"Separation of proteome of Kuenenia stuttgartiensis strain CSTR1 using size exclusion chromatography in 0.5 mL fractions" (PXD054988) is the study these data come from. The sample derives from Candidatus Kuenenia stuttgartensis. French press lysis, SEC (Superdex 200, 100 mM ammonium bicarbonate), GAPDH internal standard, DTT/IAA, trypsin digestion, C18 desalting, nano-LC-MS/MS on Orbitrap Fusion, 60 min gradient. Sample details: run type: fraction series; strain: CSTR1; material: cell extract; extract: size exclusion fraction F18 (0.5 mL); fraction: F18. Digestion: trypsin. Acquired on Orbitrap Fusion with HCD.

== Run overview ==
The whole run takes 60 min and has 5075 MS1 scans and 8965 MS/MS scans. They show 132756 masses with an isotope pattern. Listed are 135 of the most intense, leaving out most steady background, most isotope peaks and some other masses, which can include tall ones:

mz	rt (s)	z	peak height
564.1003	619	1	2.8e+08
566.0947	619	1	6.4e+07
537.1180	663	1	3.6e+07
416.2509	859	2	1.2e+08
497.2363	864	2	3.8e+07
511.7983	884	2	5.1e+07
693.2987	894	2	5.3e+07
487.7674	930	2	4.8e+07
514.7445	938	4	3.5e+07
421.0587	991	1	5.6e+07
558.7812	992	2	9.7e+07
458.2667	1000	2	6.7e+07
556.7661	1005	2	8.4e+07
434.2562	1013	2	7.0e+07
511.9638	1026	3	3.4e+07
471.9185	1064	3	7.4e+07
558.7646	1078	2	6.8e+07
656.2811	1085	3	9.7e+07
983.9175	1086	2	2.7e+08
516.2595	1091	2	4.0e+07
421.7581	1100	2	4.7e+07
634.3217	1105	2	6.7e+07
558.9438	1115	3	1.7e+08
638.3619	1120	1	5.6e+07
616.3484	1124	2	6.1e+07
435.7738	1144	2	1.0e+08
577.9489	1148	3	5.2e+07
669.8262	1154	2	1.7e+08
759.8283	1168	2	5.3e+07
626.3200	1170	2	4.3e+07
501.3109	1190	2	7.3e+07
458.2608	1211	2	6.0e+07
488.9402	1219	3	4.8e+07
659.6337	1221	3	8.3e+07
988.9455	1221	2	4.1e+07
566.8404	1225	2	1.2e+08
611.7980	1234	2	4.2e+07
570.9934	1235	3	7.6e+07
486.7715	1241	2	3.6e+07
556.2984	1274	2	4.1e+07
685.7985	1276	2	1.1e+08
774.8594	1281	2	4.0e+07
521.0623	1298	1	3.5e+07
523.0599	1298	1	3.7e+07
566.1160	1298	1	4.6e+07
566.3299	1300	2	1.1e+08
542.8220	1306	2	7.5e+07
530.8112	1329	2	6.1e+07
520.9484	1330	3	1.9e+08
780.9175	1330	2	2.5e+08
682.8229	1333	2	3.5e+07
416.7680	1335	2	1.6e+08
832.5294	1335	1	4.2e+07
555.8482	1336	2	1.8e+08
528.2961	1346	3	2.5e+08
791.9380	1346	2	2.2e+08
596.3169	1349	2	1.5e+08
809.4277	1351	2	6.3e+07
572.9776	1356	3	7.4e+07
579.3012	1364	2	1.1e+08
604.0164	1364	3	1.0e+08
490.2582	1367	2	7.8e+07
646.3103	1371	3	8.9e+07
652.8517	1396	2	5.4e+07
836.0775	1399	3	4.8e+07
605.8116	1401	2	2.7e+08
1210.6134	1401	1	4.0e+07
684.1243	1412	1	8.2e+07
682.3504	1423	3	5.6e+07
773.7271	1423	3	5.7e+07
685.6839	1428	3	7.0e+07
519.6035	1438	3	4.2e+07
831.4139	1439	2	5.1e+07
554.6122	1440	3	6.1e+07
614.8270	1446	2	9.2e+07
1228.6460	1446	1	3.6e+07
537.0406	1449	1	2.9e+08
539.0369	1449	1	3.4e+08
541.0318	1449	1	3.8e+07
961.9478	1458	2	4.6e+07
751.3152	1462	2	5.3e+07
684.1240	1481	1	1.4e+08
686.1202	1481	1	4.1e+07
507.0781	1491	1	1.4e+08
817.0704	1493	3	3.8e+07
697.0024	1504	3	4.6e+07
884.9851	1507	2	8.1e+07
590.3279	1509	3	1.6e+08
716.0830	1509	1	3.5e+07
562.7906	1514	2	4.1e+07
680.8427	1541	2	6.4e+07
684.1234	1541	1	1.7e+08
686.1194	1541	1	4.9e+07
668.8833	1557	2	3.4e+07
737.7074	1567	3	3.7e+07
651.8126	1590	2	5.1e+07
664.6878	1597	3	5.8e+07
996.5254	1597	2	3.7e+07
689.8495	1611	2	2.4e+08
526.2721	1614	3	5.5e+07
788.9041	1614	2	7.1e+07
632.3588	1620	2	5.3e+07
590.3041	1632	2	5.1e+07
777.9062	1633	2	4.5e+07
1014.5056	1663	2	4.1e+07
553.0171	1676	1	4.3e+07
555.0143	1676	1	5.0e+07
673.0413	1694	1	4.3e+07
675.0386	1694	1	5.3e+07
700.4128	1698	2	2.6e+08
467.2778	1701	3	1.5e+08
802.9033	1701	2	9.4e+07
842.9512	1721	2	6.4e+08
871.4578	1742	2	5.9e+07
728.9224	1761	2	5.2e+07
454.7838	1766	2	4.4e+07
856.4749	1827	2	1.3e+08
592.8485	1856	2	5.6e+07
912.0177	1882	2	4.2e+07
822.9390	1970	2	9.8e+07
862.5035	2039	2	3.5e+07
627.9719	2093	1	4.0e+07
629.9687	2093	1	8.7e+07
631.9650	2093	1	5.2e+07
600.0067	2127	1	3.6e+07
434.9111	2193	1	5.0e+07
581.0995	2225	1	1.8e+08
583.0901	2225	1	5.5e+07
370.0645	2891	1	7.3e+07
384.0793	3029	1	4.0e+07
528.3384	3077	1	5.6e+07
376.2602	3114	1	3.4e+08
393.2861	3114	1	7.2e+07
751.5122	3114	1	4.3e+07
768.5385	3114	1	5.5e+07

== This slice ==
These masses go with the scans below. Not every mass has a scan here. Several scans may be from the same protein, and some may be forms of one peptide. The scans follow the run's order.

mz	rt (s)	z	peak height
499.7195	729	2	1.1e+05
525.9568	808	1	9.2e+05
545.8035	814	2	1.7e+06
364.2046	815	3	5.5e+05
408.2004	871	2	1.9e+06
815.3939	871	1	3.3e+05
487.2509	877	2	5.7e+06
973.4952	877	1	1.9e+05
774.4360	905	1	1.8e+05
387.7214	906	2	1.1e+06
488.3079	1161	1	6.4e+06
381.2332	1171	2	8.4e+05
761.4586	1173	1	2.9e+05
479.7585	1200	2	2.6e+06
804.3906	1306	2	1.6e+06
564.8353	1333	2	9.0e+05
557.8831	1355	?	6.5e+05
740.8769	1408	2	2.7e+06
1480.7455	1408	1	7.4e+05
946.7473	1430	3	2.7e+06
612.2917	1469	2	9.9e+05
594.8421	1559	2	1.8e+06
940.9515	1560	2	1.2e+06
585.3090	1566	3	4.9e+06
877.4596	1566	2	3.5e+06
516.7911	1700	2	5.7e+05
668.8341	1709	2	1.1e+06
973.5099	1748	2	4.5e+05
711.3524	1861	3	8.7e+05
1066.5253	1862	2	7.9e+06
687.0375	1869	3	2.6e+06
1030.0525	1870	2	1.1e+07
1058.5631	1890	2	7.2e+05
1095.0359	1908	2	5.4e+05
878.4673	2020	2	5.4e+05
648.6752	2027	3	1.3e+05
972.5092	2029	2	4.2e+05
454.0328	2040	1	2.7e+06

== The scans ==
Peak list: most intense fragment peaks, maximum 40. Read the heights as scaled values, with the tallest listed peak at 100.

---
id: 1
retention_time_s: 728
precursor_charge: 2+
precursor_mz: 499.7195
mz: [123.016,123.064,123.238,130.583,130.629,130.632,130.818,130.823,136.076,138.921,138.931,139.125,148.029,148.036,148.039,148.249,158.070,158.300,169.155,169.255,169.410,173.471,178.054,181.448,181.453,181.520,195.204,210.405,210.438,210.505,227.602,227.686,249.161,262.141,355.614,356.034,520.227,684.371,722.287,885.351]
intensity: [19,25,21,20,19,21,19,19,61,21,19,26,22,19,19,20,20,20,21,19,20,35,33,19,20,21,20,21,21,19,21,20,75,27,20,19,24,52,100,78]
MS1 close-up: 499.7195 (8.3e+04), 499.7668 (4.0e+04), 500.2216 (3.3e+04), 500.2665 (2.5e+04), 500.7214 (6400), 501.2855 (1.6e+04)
Proposed sequence: IYSDEEDK
Confidence in the match: 95%
Protein: Elongation factor G (fusA, Q1Q141, Kuenenia stuttgartiensis)
Assignments: 136.076 is imm(Y), 249.161 is a2, 262.141 is y2, 520.227 is y4, 722.287 is y6, 885.351 is y7

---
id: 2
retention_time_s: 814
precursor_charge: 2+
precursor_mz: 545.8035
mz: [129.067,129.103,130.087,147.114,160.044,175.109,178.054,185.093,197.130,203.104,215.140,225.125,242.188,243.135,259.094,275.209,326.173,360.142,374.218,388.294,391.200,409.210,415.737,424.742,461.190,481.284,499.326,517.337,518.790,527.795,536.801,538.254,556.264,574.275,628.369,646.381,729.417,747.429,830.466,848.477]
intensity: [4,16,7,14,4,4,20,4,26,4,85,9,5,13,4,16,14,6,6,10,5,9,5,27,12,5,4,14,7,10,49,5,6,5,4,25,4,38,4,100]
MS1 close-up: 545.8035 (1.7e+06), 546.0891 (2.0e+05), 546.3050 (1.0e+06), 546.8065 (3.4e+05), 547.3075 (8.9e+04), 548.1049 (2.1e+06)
Proposed sequence: EITTEEIKK
Confidence in the match: 99%
Protein: Elongation factor G (fusA, Q1Q141, Kuenenia stuttgartiensis)
Assignments: 129.103 is y1-18, 130.087 is y1-17, 147.114 is y1, 175.109 is TT-28 internal, 185.093 is TT-18 internal, 203.104 is TT internal, 215.140 is a2, 225.125 is b2-18, 242.188 is IK internal, 243.135 is b2, 259.094 is EE internal, 275.209 is y2, 326.173 is b3-18, 360.142 is TEE internal, 374.218 is y6^2+, 388.294 is y3, 415.737 is y7-18^2+, 424.742 is y7^2+, 461.190 is TTEE internal, 481.284 is y8^2+, 499.326 is y4-18, 517.337 is y4, 536.801 is prec-18^2+, 556.264 is b5-18, 574.275 is b5, 628.369 is y5-18, 646.381 is y5, 729.417 is y6-18, 747.429 is y6, 830.466 is y7-18, 848.477 is y7

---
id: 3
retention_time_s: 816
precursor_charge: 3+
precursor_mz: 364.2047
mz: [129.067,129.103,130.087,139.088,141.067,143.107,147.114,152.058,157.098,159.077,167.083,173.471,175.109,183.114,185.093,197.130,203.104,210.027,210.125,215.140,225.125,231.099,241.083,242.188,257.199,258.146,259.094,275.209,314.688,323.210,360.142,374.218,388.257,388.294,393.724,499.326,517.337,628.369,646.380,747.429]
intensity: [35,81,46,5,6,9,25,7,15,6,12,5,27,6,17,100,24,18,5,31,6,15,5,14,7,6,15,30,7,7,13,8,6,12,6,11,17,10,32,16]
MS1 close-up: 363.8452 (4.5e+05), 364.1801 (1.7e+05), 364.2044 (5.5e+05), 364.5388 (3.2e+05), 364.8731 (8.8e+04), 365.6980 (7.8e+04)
The same neutral mass as scan 2, in a different charge state and at about the same time. The peaks in common include scan 2's y1, y2, y3, y4, y5, y6 and y6^2+.
Proposed sequence: EITTEEIKK
Confidence in the match: 99%
Protein: Elongation factor G (fusA, Q1Q141, Kuenenia stuttgartiensis)
Assignments: 129.103 is y1-18, 130.087 is y1-17, 147.114 is y1, 215.140 is a2, 225.125 is b2-18, 257.199 is y2-18, 275.209 is y2, 314.688 is y5-18^2+, 360.142 is TEE internal, 374.218 is y6^2+, 388.294 is y3, 499.326 is y4-18, 517.337 is y4, 628.369 is y5-18, 646.380 is y5, 747.429 is y6

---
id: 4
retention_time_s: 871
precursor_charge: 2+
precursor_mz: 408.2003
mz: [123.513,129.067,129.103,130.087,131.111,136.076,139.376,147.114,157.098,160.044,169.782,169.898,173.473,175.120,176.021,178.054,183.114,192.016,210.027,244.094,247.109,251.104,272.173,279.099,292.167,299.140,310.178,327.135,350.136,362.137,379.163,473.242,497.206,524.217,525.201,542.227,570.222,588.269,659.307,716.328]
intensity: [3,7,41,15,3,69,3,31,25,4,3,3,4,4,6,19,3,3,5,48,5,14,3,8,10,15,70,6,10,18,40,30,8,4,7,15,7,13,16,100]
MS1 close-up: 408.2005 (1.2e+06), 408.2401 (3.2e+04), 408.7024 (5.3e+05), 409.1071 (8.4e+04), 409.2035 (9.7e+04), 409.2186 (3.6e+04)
Proposed sequence: VGADYYK
Confidence in the match: 99%
Protein: Elongation factor G (fusA, Q1Q141, Kuenenia stuttgartiensis)
Assignments: 129.067 is GA internal, 129.103 is a2, 130.087 is y1-17, 136.076 is imm(Y), 147.114 is y1, 157.098 is b2, 244.094 is GAD internal, 251.104 is DY-28 internal, 279.099 is DY internal, 292.167 is y2-18, 299.140 is YY-28 internal, 310.178 is y2, 327.135 is YY internal, 350.136 is ADY internal, 473.242 is y3, 588.269 is y4, 659.307 is y5, 716.328 is y6

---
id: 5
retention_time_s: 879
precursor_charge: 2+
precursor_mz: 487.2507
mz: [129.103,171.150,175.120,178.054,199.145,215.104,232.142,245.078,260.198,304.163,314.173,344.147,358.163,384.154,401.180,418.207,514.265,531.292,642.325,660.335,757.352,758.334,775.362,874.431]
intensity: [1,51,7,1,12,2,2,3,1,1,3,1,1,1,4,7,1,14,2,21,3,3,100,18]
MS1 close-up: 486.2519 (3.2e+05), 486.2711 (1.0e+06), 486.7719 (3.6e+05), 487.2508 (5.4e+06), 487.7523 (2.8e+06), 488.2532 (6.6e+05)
Proposed sequence: VVDEINER
Confidence in the match: 99%
Protein: Elongation factor G (fusA, Q1Q141, Kuenenia stuttgartiensis)
Assignments: 171.150 is a2, 175.120 is y1, 199.145 is b2, 215.104 is VD internal, 245.078 is DE internal, 304.163 is y2, 314.173 is b3, 344.147 is VDE internal, 358.163 is DEI internal, 401.180 is y3-17, 418.207 is y3, 514.265 is y4-17, 531.292 is y4, 642.325 is y5-18, 660.335 is y5, 757.352 is y6-18, 758.334 is y6-17, 775.362 is y6, 874.431 is y7

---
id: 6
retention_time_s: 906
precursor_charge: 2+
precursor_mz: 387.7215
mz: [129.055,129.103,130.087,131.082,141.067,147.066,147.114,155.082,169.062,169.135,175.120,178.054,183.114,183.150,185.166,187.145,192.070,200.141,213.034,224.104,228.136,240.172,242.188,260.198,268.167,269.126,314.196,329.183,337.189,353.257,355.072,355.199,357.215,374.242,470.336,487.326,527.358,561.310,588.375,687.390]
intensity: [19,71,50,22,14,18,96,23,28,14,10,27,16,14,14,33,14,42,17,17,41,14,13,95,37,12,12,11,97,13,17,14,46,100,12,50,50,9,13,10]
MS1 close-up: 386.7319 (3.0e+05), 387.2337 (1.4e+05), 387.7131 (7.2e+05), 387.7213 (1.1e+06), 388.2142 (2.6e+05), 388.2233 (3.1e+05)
Proposed sequence: EGTINLK
Confidence in the match: 95%
Protein: Elongation factor G (fusA, Q1Q141, Kuenenia stuttgartiensis)
Assignments: 129.103 is y1-18, 130.087 is y1-17, 147.114 is y1, 169.062 is b2-18, 242.188 is y2-18, 260.198 is y2, 314.196 is y6-18^2+, 329.183 is TIN internal, 357.215 is y3-17, 374.242 is y3, 487.326 is y4, 588.375 is y5

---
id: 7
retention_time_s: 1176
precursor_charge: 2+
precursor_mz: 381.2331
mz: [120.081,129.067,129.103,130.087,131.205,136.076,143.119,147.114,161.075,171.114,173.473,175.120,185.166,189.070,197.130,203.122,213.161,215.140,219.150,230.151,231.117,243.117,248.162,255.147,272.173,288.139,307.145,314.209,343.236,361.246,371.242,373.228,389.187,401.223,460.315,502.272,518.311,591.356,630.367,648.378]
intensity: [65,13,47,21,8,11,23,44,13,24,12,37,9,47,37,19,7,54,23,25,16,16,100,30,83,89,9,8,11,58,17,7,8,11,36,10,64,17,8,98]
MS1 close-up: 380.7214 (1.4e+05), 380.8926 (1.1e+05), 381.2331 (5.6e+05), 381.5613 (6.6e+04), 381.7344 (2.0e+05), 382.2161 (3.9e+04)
Proposed sequence: LGMVLTK
Confidence in the match: 99%
Protein: Elongation factor G (fusA, Q1Q141, Kuenenia stuttgartiensis)
Assignments: 129.103 is y1-18, 130.087 is y1-17, 143.119 is a2, 147.114 is y1, 171.114 is b2, 230.151 is y2-18, 248.162 is y2, 288.139 is GMV internal, 314.209 is VLT internal, 343.236 is y3-18, 361.246 is y3, 373.228 is a4, 401.223 is b4, 460.315 is y4, 591.356 is y5, 630.367 is y6-18, 648.378 is y6

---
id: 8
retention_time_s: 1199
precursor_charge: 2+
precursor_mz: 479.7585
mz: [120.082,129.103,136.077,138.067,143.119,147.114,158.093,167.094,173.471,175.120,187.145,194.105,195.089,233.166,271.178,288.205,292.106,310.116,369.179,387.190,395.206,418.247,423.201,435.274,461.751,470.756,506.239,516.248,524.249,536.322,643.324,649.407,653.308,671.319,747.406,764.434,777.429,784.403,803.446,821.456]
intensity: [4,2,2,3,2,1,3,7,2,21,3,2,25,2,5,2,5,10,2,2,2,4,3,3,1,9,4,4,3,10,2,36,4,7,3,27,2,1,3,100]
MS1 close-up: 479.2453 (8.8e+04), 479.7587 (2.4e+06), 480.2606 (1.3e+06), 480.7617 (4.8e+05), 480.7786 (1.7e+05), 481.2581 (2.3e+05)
Proposed sequence: HGDLTFIR
Confidence in the match: 99%
Protein: Elongation factor G (fusA, Q1Q141, Kuenenia stuttgartiensis)
Assignments: 120.082 is imm(F), 158.093 is y1-17, 167.094 is a2, 175.120 is y1, 195.089 is b2, 271.178 is y2-17, 288.205 is y2, 292.106 is b3-18, 310.116 is b3, 387.190 is GDLT internal, 395.206 is a4, 418.247 is y3-17, 423.201 is b4, 435.274 is y3, 470.756 is prec-18^2+, 506.239 is b5-18, 524.249 is b5, 536.322 is y4, 643.324 is a6, 649.407 is y5, 653.308 is b6-18, 671.319 is b6, 747.406 is y6-17, 764.434 is y6, 784.403 is b7, 803.446 is y7-18, 821.456 is y7

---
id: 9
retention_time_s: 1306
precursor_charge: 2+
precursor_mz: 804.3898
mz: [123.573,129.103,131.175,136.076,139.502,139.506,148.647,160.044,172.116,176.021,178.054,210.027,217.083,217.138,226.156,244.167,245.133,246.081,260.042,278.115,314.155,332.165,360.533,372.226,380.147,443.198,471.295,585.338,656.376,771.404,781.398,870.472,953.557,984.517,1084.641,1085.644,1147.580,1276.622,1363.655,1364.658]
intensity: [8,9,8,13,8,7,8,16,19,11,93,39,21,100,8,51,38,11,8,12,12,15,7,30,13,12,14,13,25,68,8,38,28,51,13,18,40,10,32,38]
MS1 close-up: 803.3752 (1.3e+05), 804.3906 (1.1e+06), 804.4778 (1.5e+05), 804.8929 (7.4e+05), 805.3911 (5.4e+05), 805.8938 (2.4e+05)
Proposed sequence: MLSEYNVDANVGAPK
Confidence in the match: 99%
Protein: Elongation factor G (fusA, Q1Q141, Kuenenia stuttgartiensis)
Assignments: 129.103 is y1-18, 136.076 is imm(Y), 217.083 is SE internal, 217.138 is a2, 226.156 is y2-18, 244.167 is y2, 245.133 is b2, 278.115 is YN internal, 314.155 is b3-18, 332.165 is b3, 372.226 is y4, 380.147 is SEY internal, 443.198 is b4-18, 471.295 is y5, 585.338 is y6, 656.376 is y7, 771.404 is y8, 870.472 is y9, 984.517 is y10, 1147.580 is y11, 1276.622 is y12, 1363.655 is y13, 1364.658 is y13 iso1

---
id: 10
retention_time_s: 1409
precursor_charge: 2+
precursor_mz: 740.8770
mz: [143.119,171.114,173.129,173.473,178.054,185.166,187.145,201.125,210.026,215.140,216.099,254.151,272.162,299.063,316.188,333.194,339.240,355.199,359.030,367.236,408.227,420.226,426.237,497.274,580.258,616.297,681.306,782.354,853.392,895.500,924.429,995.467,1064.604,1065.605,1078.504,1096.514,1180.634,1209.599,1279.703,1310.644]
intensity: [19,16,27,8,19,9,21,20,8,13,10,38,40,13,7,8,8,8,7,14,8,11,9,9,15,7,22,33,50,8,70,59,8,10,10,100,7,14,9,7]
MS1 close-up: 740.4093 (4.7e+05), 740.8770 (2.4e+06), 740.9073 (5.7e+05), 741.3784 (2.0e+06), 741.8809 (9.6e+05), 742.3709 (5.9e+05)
Proposed sequence: GITITAAATTC(cam)SWK
Confidence in the match: 99%
Protein: Elongation factor G (fusA, Q1Q141, Kuenenia stuttgartiensis)
Assignments: 143.119 is a2, 171.114 is b2, 187.145 is IT-28 internal, 215.140 is IT internal, 254.151 is b3-18, 272.162 is b3, 316.188 is TIT internal, 333.194 is y2, 367.236 is b4-18, 420.226 is y3, 580.258 is y4, 681.306 is y5, 782.354 is y6, 853.392 is y7, 924.429 is y8, 995.467 is y9, 1078.504 is y10-18, 1096.514 is y10, 1209.599 is y11, 1310.644 is y12

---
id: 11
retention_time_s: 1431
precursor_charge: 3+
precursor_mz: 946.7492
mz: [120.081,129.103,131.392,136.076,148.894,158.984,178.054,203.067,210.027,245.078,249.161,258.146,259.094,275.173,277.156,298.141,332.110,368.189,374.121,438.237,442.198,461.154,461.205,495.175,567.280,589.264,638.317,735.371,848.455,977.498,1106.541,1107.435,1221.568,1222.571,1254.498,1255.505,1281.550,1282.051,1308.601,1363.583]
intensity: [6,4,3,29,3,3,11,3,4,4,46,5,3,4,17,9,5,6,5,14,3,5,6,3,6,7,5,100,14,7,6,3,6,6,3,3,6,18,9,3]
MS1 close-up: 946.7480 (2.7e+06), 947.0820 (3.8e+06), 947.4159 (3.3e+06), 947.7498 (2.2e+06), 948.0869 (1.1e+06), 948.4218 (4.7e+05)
Proposed sequence: IYSDEEDKTGMNFSDEEIPAEYQK
Confidence in the match: 90%
Protein: Elongation factor G (fusA, Q1Q141, Kuenenia stuttgartiensis)
Assignments: 120.081 is imm(F), 129.103 is y1-18, 136.076 is imm(Y), 203.067 is SD internal, 245.078 is DE internal, 249.161 is a2, 258.146 is y2-17, 259.094 is EE internal, 275.173 is y2, 277.156 is b2, 298.141 is PAE internal, 332.110 is SDE internal, 368.189 is y6^2+, 374.121 is DEE internal, 438.237 is y3, 461.154 is SDEE internal, 461.205 is b4-18, 495.175 is YSDE internal, 567.280 is y4, 589.264 is PAEYQ internal, 638.317 is y5, 735.371 is y6, 848.455 is y7, 977.498 is y8, 1106.541 is y9, 1221.568 is y10, 1222.571 is y10 iso1, 1281.550 is y22^2+, 1282.051 is y22^2+ iso1, 1308.601 is y11

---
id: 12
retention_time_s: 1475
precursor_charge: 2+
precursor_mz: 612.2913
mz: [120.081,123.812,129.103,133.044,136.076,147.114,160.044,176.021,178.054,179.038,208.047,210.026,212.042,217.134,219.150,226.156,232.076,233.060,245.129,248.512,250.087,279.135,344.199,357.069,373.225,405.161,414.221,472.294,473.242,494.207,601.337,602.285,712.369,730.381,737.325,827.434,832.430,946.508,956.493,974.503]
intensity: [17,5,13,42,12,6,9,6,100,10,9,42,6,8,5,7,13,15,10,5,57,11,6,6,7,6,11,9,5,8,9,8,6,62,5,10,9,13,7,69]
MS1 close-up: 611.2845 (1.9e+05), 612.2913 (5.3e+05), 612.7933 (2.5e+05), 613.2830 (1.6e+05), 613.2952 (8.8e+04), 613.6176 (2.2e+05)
Proposed sequence: KPFVEEPFC(cam)A
Confidence in the match: 99%
Protein: Elongation factor G (fusA, Q1Q141, Kuenenia stuttgartiensis)
Assignments: 120.081 is imm(F), 133.044 is imm(C(cam)), 217.134 is PF-28 internal, 226.156 is b2, 232.076 is y2-18, 245.129 is PF internal, 250.087 is y2, 344.199 is PFV internal, 373.225 is b3, 405.161 is PFC(cam) internal, 414.221 is b7^2+, 472.294 is b4, 473.242 is PFVE internal, 494.207 is y4, 601.337 is b5, 602.285 is PFVEE internal, 712.369 is b6-18, 730.381 is b6, 827.434 is b7, 946.508 is a8, 956.493 is b8-18, 974.503 is b8

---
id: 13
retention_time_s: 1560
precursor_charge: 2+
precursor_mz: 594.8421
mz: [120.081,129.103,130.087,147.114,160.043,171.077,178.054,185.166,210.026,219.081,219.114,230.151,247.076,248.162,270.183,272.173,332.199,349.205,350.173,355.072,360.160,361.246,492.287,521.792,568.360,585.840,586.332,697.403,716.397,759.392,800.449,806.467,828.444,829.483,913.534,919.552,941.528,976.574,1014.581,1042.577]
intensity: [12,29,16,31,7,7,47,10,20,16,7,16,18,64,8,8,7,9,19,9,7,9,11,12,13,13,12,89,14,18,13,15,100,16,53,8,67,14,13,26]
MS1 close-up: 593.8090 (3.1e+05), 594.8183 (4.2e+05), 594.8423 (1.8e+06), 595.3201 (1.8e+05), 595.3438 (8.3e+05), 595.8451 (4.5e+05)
Proposed sequence: RANILEMITK
Confidence in the match: 99%
Protein: Elongation factor G (fusA, Q1Q141, Kuenenia stuttgartiensis)
Assignments: 129.103 is y1-18, 130.087 is y1-17, 147.114 is y1, 230.151 is y2-18, 248.162 is y2, 349.205 is b6^2+, 361.246 is y3, 492.287 is y4, 521.792 is b9^2+, 568.360 is b5, 585.840 is prec-18^2+, 586.332 is prec-17^2+, 697.403 is b6, 800.449 is a7, 828.444 is b7, 829.483 is y7-18, 913.534 is a8, 941.528 is b8, 1014.581 is a9, 1042.577 is b9

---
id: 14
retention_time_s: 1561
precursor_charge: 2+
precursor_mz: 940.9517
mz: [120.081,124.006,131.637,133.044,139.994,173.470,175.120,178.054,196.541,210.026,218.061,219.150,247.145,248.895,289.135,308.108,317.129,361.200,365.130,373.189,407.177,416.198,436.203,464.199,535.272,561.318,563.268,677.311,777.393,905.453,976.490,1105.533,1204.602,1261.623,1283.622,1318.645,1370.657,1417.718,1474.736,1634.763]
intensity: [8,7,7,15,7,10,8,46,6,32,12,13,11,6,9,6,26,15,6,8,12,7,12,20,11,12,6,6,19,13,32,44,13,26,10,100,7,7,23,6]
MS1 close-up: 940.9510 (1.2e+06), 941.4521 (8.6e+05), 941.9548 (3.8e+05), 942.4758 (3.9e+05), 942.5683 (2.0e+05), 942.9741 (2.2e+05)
Proposed sequence: VFC(cam)GVGGVEAQSETVWR
Confidence in the match: 99%
Protein: Elongation factor G (fusA, Q1Q141, Kuenenia stuttgartiensis)
Assignments: 120.081 is imm(F), 133.044 is imm(C(cam)), 175.120 is y1, 218.061 is C(cam)G internal, 219.150 is a2, 247.145 is b2, 308.108 is FC(cam) internal, 317.129 is C(cam)GV internal, 361.200 is y2, 365.130 is FC(cam)G internal, 407.177 is b3, 436.203 is a4, 464.199 is b4, 535.272 is a5, 561.318 is y4, 563.268 is b5, 677.311 is b7, 777.393 is y6, 905.453 is y7, 976.490 is y8, 1105.533 is y9, 1204.602 is y10, 1261.623 is y11, 1318.645 is y12, 1417.718 is y13, 1474.736 is y14, 1634.763 is y15

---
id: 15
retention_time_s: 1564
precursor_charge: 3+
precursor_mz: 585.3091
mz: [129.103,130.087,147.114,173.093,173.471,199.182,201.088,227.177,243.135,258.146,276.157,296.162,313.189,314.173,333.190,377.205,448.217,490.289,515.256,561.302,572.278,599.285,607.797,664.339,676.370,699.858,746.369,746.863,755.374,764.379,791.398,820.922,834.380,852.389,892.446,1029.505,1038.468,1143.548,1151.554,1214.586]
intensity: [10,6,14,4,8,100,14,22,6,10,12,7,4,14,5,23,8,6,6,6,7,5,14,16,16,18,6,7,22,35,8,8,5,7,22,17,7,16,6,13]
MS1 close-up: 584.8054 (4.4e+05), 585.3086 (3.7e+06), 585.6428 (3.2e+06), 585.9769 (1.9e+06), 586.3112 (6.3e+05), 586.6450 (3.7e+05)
Proposed sequence: LIEALANHTDWLTEK
Confidence in the match: 99%
Protein: Elongation factor G (fusA, Q1Q141, Kuenenia stuttgartiensis)
Assignments: 129.103 is y1-18, 130.087 is y1-17, 147.114 is y1, 173.093 is EA-28 internal, 199.182 is a2, 201.088 is EA internal, 227.177 is b2, 243.135 is IE internal, 258.146 is y2-18, 276.157 is y2, 296.162 is IEA-18 internal, 314.173 is IEA internal, 377.205 is y3, 490.289 is y4, 515.256 is y8^2+, 572.278 is y9^2+, 599.285 is y10-17^2+, 607.797 is y10^2+, 664.339 is y11^2+, 676.370 is y5, 699.858 is y12^2+, 755.374 is y13-18^2+, 764.379 is y13^2+, 791.398 is y6, 820.922 is y14^2+, 892.446 is y7, 1029.505 is y8, 1143.548 is y9, 1214.586 is y10

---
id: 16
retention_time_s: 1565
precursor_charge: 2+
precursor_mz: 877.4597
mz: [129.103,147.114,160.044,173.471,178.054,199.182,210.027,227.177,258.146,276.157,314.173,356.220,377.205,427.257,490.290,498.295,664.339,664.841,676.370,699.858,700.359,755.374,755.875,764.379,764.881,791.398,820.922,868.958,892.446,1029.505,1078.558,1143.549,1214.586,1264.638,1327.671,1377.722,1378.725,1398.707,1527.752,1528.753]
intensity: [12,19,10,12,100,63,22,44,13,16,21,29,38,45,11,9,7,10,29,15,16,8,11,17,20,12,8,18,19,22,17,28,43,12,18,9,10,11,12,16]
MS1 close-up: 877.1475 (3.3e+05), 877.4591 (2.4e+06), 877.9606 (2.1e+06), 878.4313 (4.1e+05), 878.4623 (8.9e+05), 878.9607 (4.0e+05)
The same neutral mass as scan 15, at another charge and at about the same time. Recurring here: scan 15's y7, y8, y9, y10, y11^2+, y12^2+, y13^2+ and y14^2+.
Proposed sequence: LIEALANHTDWLTEK
Confidence in the match: 99%
Protein: Elongation factor G (fusA, Q1Q141, Kuenenia stuttgartiensis)
Assignments: 129.103 is y1-18, 147.114 is y1, 199.182 is a2, 227.177 is b2, 258.146 is y2-18, 276.157 is y2, 314.173 is IEA internal, 356.220 is b3, 377.205 is y3, 427.257 is b4, 490.290 is y4, 664.339 is y11^2+, 664.841 is y11^2+ iso1, 676.370 is y5, 699.858 is y12^2+, 700.359 is y12^2+ iso1, 755.374 is y13-18^2+, 755.875 is y13-18^2+ iso1, 764.379 is y13^2+, 764.881 is y13^2+ iso1, 791.398 is y6, 820.922 is y14^2+, 868.958 is prec-17^2+, 892.446 is y7, 1029.505 is y8, 1078.558 is b10, 1143.549 is y9, 1214.586 is y10, 1264.638 is b11, 1327.671 is y11, 1377.722 is b12, 1378.725 is b12 iso1, 1398.707 is y12, 1527.752 is y13, 1528.753 is y13 iso1

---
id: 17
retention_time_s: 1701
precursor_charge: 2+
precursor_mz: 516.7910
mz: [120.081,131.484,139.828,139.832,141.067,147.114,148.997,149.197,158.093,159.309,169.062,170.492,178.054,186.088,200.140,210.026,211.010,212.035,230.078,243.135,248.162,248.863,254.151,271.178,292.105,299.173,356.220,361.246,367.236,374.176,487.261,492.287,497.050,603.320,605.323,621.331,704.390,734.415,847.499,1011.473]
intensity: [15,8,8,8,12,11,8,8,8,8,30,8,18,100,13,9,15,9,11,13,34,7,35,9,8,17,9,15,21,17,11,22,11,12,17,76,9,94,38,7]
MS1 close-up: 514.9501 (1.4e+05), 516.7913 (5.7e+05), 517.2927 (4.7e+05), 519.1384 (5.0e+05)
Compared with scan 13, this peptide measures about 156.10 Da lighter. The peaks in common include scan 13's y1, y2, y3 and y4.
Proposed sequence: ANILEMITK
Confidence in the match: 99%
Protein: Elongation factor G (fusA, Q1Q141, Kuenenia stuttgartiensis)
Assignments: 147.114 is y1, 158.093 is a2, 169.062 is b2-17, 186.088 is b2, 243.135 is LE internal, 248.162 is y2, 271.178 is a3, 299.173 is b3, 356.220 is ILE internal, 361.246 is y3, 374.176 is LEM internal, 487.261 is ILEM internal, 492.287 is y4, 603.320 is y5-18, 621.331 is y5, 734.415 is y6, 847.499 is y7

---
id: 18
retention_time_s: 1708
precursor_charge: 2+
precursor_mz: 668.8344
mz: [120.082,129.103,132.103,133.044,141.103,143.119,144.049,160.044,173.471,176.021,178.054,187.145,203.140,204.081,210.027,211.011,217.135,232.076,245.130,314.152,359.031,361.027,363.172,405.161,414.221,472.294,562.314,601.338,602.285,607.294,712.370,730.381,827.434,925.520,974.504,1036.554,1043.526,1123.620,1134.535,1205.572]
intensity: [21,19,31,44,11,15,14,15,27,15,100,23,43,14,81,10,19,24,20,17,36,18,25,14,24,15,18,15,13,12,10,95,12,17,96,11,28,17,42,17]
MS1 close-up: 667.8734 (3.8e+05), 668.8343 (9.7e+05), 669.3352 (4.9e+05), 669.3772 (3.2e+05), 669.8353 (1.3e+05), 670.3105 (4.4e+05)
Against scan 12, the neutral mass is about 113.09 Da heavier. The peaks in common include that scan's b4, b5, b6, b7, b7^2+ and b8. Shifted by that mass: that scan's y2 to 363.172 (y3 here), y4 to 607.294 (y5 here).
Proposed sequence: KPFVEEPFC(cam)AL
Confidence in the match: 99%
Protein: Elongation factor G (fusA, Q1Q141, Kuenenia stuttgartiensis)
Assignments: 120.082 is imm(F), 132.103 is y1, 133.044 is imm(C(cam)), 203.140 is y2, 204.081 is C(cam)A-28 internal, 217.135 is PF-28 internal, 232.076 is C(cam)A internal, 245.130 is PF internal, 363.172 is y3, 405.161 is PFC(cam) internal, 414.221 is b7^2+, 472.294 is b4, 601.338 is b5, 602.285 is PFVEE internal, 607.294 is y5, 712.370 is b6-18, 730.381 is b6, 827.434 is b7, 974.504 is b8, 1134.535 is b9, 1205.572 is b10

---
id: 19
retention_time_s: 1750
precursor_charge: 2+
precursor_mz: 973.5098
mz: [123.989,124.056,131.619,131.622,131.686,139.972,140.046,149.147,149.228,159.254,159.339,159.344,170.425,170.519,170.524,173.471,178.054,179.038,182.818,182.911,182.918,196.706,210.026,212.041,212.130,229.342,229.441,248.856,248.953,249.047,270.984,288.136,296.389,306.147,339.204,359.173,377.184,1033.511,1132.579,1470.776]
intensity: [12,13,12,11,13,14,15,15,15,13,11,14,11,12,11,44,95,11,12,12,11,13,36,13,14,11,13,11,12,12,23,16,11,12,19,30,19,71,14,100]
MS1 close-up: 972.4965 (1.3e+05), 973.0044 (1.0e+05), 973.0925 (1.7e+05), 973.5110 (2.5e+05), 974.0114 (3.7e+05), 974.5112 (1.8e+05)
Proposed sequence: GFTAVPIQVPIGNESNFR
Confidence in the match: 90%
Protein: Elongation factor G (fusA, Q1Q141, Kuenenia stuttgartiensis)
Assignments: 288.136 is b3-18, 306.147 is b3, 339.204 is PIQ internal, 359.173 is b4-18, 377.184 is b4, 1033.511 is y9, 1132.579 is y10, 1470.776 is y13

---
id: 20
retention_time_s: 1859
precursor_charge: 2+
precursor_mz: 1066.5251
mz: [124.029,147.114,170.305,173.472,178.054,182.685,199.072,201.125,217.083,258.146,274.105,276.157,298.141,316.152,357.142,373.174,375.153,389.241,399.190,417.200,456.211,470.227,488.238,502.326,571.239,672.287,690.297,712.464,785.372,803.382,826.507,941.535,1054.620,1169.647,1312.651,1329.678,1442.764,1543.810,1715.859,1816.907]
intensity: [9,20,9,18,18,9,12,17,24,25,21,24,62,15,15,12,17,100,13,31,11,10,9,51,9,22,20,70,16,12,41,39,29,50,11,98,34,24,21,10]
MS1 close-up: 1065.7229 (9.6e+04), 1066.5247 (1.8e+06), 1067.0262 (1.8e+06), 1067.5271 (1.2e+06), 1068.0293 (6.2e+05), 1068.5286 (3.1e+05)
Proposed sequence: DTVTGDTLC(cam)DLDNPIILEK
Confidence in the match: 99%
Protein: Elongation factor G (fusA, Q1Q141, Kuenenia stuttgartiensis)
Assignments: 147.114 is y1, 199.072 is b2-18, 201.125 is TV internal, 217.083 is b2, 258.146 is y2-18, 274.105 is TGD internal, 276.157 is y2, 298.141 is b3-18, 316.152 is b3, 373.174 is VTGD internal, 375.153 is TGDT internal, 389.241 is y3, 399.190 is b4-18, 417.200 is b4, 456.211 is b5-18, 502.326 is y4, 571.239 is b6-18, 672.287 is b7-18, 690.297 is b7, 712.464 is y6, 785.372 is b8-18, 803.382 is b8, 826.507 is y7, 941.535 is y8, 1054.620 is y9, 1169.647 is y10, 1312.651 is y11-17, 1329.678 is y11, 1442.764 is y12, 1543.810 is y13, 1715.859 is y15, 1816.907 is y16

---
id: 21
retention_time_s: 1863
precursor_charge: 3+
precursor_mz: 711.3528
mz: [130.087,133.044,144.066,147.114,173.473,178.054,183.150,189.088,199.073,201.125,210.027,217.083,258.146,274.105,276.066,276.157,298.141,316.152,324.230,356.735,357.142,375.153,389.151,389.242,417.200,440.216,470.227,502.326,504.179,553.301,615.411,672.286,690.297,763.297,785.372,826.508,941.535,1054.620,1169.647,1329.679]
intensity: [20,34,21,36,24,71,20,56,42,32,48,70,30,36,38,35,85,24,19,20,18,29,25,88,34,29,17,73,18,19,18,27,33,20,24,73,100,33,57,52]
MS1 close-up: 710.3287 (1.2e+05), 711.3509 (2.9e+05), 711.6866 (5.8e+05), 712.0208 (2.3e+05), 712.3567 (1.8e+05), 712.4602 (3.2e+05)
Same neutral mass as scan 20, in a different charge state and at about the same time. Recurring here: that scan's y2, y3, y4, y7, y8, y9, y10 and y11.
Proposed sequence: DTVTGDTLC(cam)DLDNPIILEK
Confidence in the match: 99%
Protein: Elongation factor G (fusA, Q1Q141, Kuenenia stuttgartiensis)
Assignments: 130.087 is y1-17, 133.044 is imm(C(cam)), 147.114 is y1, 189.088 is a2, 199.073 is b2-18, 201.125 is TV internal, 217.083 is b2, 258.146 is y2-18, 274.105 is TGD internal, 276.066 is C(cam)D internal, 276.157 is y2, 298.141 is b3-18, 316.152 is b3, 324.230 is PII internal, 356.735 is y6^2+, 375.153 is TGDT internal, 389.151 is LC(cam)D internal, 389.242 is y3, 417.200 is b4, 440.216 is LDNP internal, 502.326 is y4, 504.179 is C(cam)DLD internal, 615.411 is y5, 672.286 is b7-18, 690.297 is b7, 785.372 is b8-18, 826.508 is y7, 941.535 is y8, 1054.620 is y9, 1169.647 is y10, 1329.679 is y11

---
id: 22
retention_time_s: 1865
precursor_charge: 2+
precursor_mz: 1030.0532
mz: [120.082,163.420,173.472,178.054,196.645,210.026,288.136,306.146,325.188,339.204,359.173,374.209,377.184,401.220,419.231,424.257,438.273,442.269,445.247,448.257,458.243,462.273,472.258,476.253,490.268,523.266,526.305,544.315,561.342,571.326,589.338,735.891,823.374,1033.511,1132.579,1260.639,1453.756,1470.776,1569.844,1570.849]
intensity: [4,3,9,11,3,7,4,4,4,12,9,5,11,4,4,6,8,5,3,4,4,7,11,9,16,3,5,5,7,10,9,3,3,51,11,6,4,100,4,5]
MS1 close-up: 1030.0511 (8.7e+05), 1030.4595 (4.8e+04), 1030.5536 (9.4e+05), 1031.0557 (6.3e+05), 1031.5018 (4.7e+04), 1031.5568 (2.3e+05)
Compared with scan 19, this peptide measures about 113.09 Da heavier. Shared peaks include that scan's y9, y10 and y13. Shifted by that mass: scan 19's b3 to 419.231 (b4 here), b4 to 490.268 (b5 here).
Proposed sequence: LGFTAVPIQVPIGNESNFR
Confidence in the match: 90%
Protein: Elongation factor G (fusA, Q1Q141, Kuenenia stuttgartiensis)
Assignments: 120.082 is imm(F), 288.136 is GFT-18 internal, 306.146 is GFT internal, 325.188 is QVP internal, 339.204 is PIQ internal, 377.184 is GFTA internal, 401.220 is b4-18, 419.231 is b4, 438.273 is VPIQ internal, 462.273 is a5, 472.258 is b5-18, 490.268 is b5, 523.266 is y4, 561.342 is a6, 571.326 is b6-18, 589.338 is b6, 735.891 is y13^2+, 823.374 is y7, 1033.511 is y9, 1132.579 is y10, 1260.639 is y11, 1453.756 is y13-17, 1470.776 is y13, 1569.844 is y14, 1570.849 is y14 iso1

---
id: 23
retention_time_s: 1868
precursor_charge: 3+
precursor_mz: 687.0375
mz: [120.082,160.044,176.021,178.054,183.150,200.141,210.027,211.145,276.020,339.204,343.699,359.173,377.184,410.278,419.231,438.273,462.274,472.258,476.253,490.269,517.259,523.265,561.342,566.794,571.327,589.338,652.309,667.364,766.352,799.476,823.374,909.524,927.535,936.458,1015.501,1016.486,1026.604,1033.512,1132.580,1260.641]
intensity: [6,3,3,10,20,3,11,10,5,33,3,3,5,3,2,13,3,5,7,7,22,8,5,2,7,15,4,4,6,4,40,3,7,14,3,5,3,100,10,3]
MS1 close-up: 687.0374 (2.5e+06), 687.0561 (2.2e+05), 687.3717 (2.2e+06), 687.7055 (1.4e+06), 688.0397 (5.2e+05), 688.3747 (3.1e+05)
Same neutral mass as scan 22, in a different charge state and at about the same time. Shared peaks include scan 22's b4, b5, b6, y4, y7, y9, y10 and y11.
Proposed sequence: LGFTAVPIQVPIGNESNFR
Confidence in the match: 99%
Protein: Elongation factor G (fusA, Q1Q141, Kuenenia stuttgartiensis)
Assignments: 120.082 is imm(F), 183.150 is PI-28 internal, 211.145 is PI internal, 339.204 is PIQ internal, 377.184 is GFTA internal, 419.231 is b4, 438.273 is VPIQ internal, 462.274 is a5, 472.258 is b5-18, 490.269 is b5, 517.259 is y9^2+, 523.265 is y4, 561.342 is a6, 566.794 is y10^2+, 571.327 is b6-18, 589.338 is b6, 652.309 is y5, 766.352 is y6, 799.476 is b8, 823.374 is y7, 909.524 is b9-18, 927.535 is b9, 936.458 is y8, 1015.501 is y9-18, 1016.486 is y9-17, 1026.604 is b10, 1033.512 is y9, 1132.580 is y10, 1260.641 is y11

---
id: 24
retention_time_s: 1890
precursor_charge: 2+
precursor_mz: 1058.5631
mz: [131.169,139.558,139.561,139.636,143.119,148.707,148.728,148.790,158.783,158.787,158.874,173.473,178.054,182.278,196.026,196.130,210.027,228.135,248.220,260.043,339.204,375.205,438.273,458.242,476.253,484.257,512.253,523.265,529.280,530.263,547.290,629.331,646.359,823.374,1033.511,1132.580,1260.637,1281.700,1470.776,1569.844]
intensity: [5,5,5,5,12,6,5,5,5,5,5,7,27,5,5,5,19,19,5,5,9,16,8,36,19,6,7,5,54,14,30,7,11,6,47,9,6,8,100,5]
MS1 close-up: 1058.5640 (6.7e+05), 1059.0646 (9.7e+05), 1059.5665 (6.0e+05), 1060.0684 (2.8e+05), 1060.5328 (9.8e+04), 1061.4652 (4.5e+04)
Against scan 22, this peptide measures about 57.02 Da heavier. The peaks in common include that scan's y4, y7, y9, y10, y11, y13 and y14. Shifted by that mass: scan 22's b4 to 476.253, b5 to 547.290, b6 to 646.359.
Proposed sequence: (cam)-LGFTAVPIQVPIGNESNFR
Confidence in the match: 75%
Other possibilities: anything else, probability 25%
Protein: Elongation factor G (fusA, Q1Q141, Kuenenia stuttgartiensis), if the peptide is right
Assignments: 143.119 is a1, 228.135 is b2, 339.204 is PIQ internal, 375.205 is b3, 438.273 is VPIQ internal, 458.242 is b4-18, 476.253 is b4, 523.265 is y4, 529.280 is b5-18, 547.290 is b5, 646.359 is b6, 823.374 is y7, 1033.511 is y9, 1132.580 is y10, 1260.637 is y11, 1470.776 is y13, 1569.844 is y14

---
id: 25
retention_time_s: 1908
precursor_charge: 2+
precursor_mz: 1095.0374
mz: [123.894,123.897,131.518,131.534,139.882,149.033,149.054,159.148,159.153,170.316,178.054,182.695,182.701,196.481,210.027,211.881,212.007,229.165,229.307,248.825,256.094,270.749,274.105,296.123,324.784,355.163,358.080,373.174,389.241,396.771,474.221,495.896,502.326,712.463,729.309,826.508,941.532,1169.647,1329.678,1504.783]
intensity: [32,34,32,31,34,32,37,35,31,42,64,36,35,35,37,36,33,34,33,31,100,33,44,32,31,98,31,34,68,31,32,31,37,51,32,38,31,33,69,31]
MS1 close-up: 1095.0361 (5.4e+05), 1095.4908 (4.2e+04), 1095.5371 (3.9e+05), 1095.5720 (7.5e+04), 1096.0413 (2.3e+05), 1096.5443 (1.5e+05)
Relative to scan 21, this peptide measures about 57.02 Da heavier. Shared peaks include that scan's y3, y4, y7, y8, y10 and y11. Shifted by that mass: that scan's b2 to 274.105, b3 to 373.174, b4 to 474.221.
Proposed sequence: (cam)-DTVTGDTLC(cam)DLDNPIILEK
Confidence in the match: 70%
Other possibilities: anything else, probability 30%
Protein: Elongation factor G (fusA, Q1Q141, Kuenenia stuttgartiensis), if the peptide is right
Assignments: 256.094 is b2-18, 274.105 is b2, 355.163 is b3-18, 373.174 is b3, 389.241 is y3, 474.221 is b4, 502.326 is y4, 712.463 is y6, 729.309 is b7-18, 826.508 is y7, 941.532 is y8, 1169.647 is y10, 1329.678 is y11

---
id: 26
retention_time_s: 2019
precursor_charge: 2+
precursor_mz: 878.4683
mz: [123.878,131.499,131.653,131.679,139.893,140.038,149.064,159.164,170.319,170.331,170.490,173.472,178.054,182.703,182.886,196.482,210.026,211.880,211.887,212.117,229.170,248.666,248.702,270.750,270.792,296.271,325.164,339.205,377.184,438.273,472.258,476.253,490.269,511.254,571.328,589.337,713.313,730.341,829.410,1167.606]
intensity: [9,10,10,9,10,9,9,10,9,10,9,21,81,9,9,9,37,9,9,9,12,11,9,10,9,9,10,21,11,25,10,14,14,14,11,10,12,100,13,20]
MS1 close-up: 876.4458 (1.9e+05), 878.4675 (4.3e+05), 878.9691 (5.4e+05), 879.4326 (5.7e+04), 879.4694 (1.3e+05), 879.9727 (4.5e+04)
Against scan 23, the neutral mass is about 303.17 Da lighter. Shared peaks include scan 23's b5 and b6. Shifted by that mass: scan 23's y9 to 730.341 (y7 here), y10 to 829.410 (y8 here).
Proposed sequence: LGFTAVPIQVPIGNESN
Confidence in the match: 90%
Protein: Elongation factor G (fusA, Q1Q141, Kuenenia stuttgartiensis)
Assignments: 339.205 is PIQ internal, 377.184 is GFTA internal, 438.273 is VPIQ internal, 472.258 is b5-18, 490.269 is b5, 511.254 is PIGNE internal, 571.328 is b6-18, 589.337 is b6, 713.313 is y7-17, 730.341 is y7, 829.410 is y8, 1167.606 is y11

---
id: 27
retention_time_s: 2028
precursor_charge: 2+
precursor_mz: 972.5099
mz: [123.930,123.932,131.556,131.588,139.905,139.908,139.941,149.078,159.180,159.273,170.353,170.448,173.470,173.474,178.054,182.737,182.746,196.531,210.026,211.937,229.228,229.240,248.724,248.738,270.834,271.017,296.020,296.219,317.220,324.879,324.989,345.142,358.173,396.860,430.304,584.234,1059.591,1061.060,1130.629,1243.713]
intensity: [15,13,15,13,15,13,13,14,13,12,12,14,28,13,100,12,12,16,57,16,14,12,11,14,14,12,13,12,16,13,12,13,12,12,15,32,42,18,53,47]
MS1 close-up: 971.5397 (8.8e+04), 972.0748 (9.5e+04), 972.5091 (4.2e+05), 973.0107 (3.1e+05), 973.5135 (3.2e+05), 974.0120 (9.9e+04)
Proposed sequence: EQTNEVIAGEIC(cam)AVIGLK
Confidence in the match: 90%
Protein: Elongation factor G (fusA, Q1Q141, Kuenenia stuttgartiensis)
Assignments: 317.220 is y3, 345.142 is TNE internal, 430.304 is y4, 584.234 is b5-18, 1059.591 is y10, 1130.629 is y11, 1243.713 is y12

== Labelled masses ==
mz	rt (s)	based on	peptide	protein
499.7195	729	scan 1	IYSDEEDK	fusA
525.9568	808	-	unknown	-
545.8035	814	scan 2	EITTEEIKK	fusA
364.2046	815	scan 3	EITTEEIKK	fusA
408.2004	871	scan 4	VGADYYK	fusA
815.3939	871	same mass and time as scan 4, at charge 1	VGADYYK	fusA
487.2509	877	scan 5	VVDEINER	fusA
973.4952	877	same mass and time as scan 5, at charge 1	VVDEINER	fusA
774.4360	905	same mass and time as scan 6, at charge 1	EGTINLK	fusA
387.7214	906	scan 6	EGTINLK	fusA
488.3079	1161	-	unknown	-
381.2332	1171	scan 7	LGMVLTK	fusA
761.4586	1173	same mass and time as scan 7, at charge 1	LGMVLTK	fusA
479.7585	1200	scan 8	HGDLTFIR	fusA
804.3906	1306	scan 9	MLSEYNVDANVGAPK	fusA
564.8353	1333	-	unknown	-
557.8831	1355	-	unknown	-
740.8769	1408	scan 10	GITITAAATTC(cam)SWK	fusA
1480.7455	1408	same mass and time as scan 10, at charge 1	GITITAAATTC(cam)SWK	fusA
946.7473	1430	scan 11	IYSDEEDKTGMNFSDEEIPAEYQK	fusA
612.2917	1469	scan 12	KPFVEEPFC(cam)A	fusA
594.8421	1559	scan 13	RANILEMITK	fusA
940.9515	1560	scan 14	VFC(cam)GVGGVEAQSETVWR	fusA
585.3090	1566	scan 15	LIEALANHTDWLTEK	fusA
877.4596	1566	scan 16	LIEALANHTDWLTEK	fusA
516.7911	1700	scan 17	ANILEMITK	fusA
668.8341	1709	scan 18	KPFVEEPFC(cam)AL	fusA
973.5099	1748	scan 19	GFTAVPIQVPIGNESNFR	fusA
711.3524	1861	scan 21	DTVTGDTLC(cam)DLDNPIILEK	fusA
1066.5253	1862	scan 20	DTVTGDTLC(cam)DLDNPIILEK	fusA
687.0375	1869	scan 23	LGFTAVPIQVPIGNESNFR	fusA
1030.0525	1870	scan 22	LGFTAVPIQVPIGNESNFR	fusA
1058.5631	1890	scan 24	(cam)-LGFTAVPIQVPIGNESNFR (uncertain)	fusA, if the peptide is right
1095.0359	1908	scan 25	(cam)-DTVTGDTLC(cam)DLDNPIILEK (uncertain)	fusA, if the peptide is right
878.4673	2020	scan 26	LGFTAVPIQVPIGNESN	fusA
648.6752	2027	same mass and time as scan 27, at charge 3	EQTNEVIAGEIC(cam)AVIGLK	fusA
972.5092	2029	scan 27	EQTNEVIAGEIC(cam)AVIGLK	fusA
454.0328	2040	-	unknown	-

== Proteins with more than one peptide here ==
- Scans 1, 2, 3, 4, 5, 6, 7, 8, 9, 10, 11, 12, 13, 14, 15, 16, 17, 18, 19, 20, 21, 22, 23, 26 and 27: 21 peptides of Elongation factor G (fusA, Q1Q141, Kuenenia stuttgartiensis). These scans cover residues 56-69, 101-117, 136-169, 181-204, 213-227, 233-241, 245-251, 300-310, 319-326, 361-397, 420-426, 462-476 and 625-634 of its 685 residues. Scans 24 and 25 may belong here too.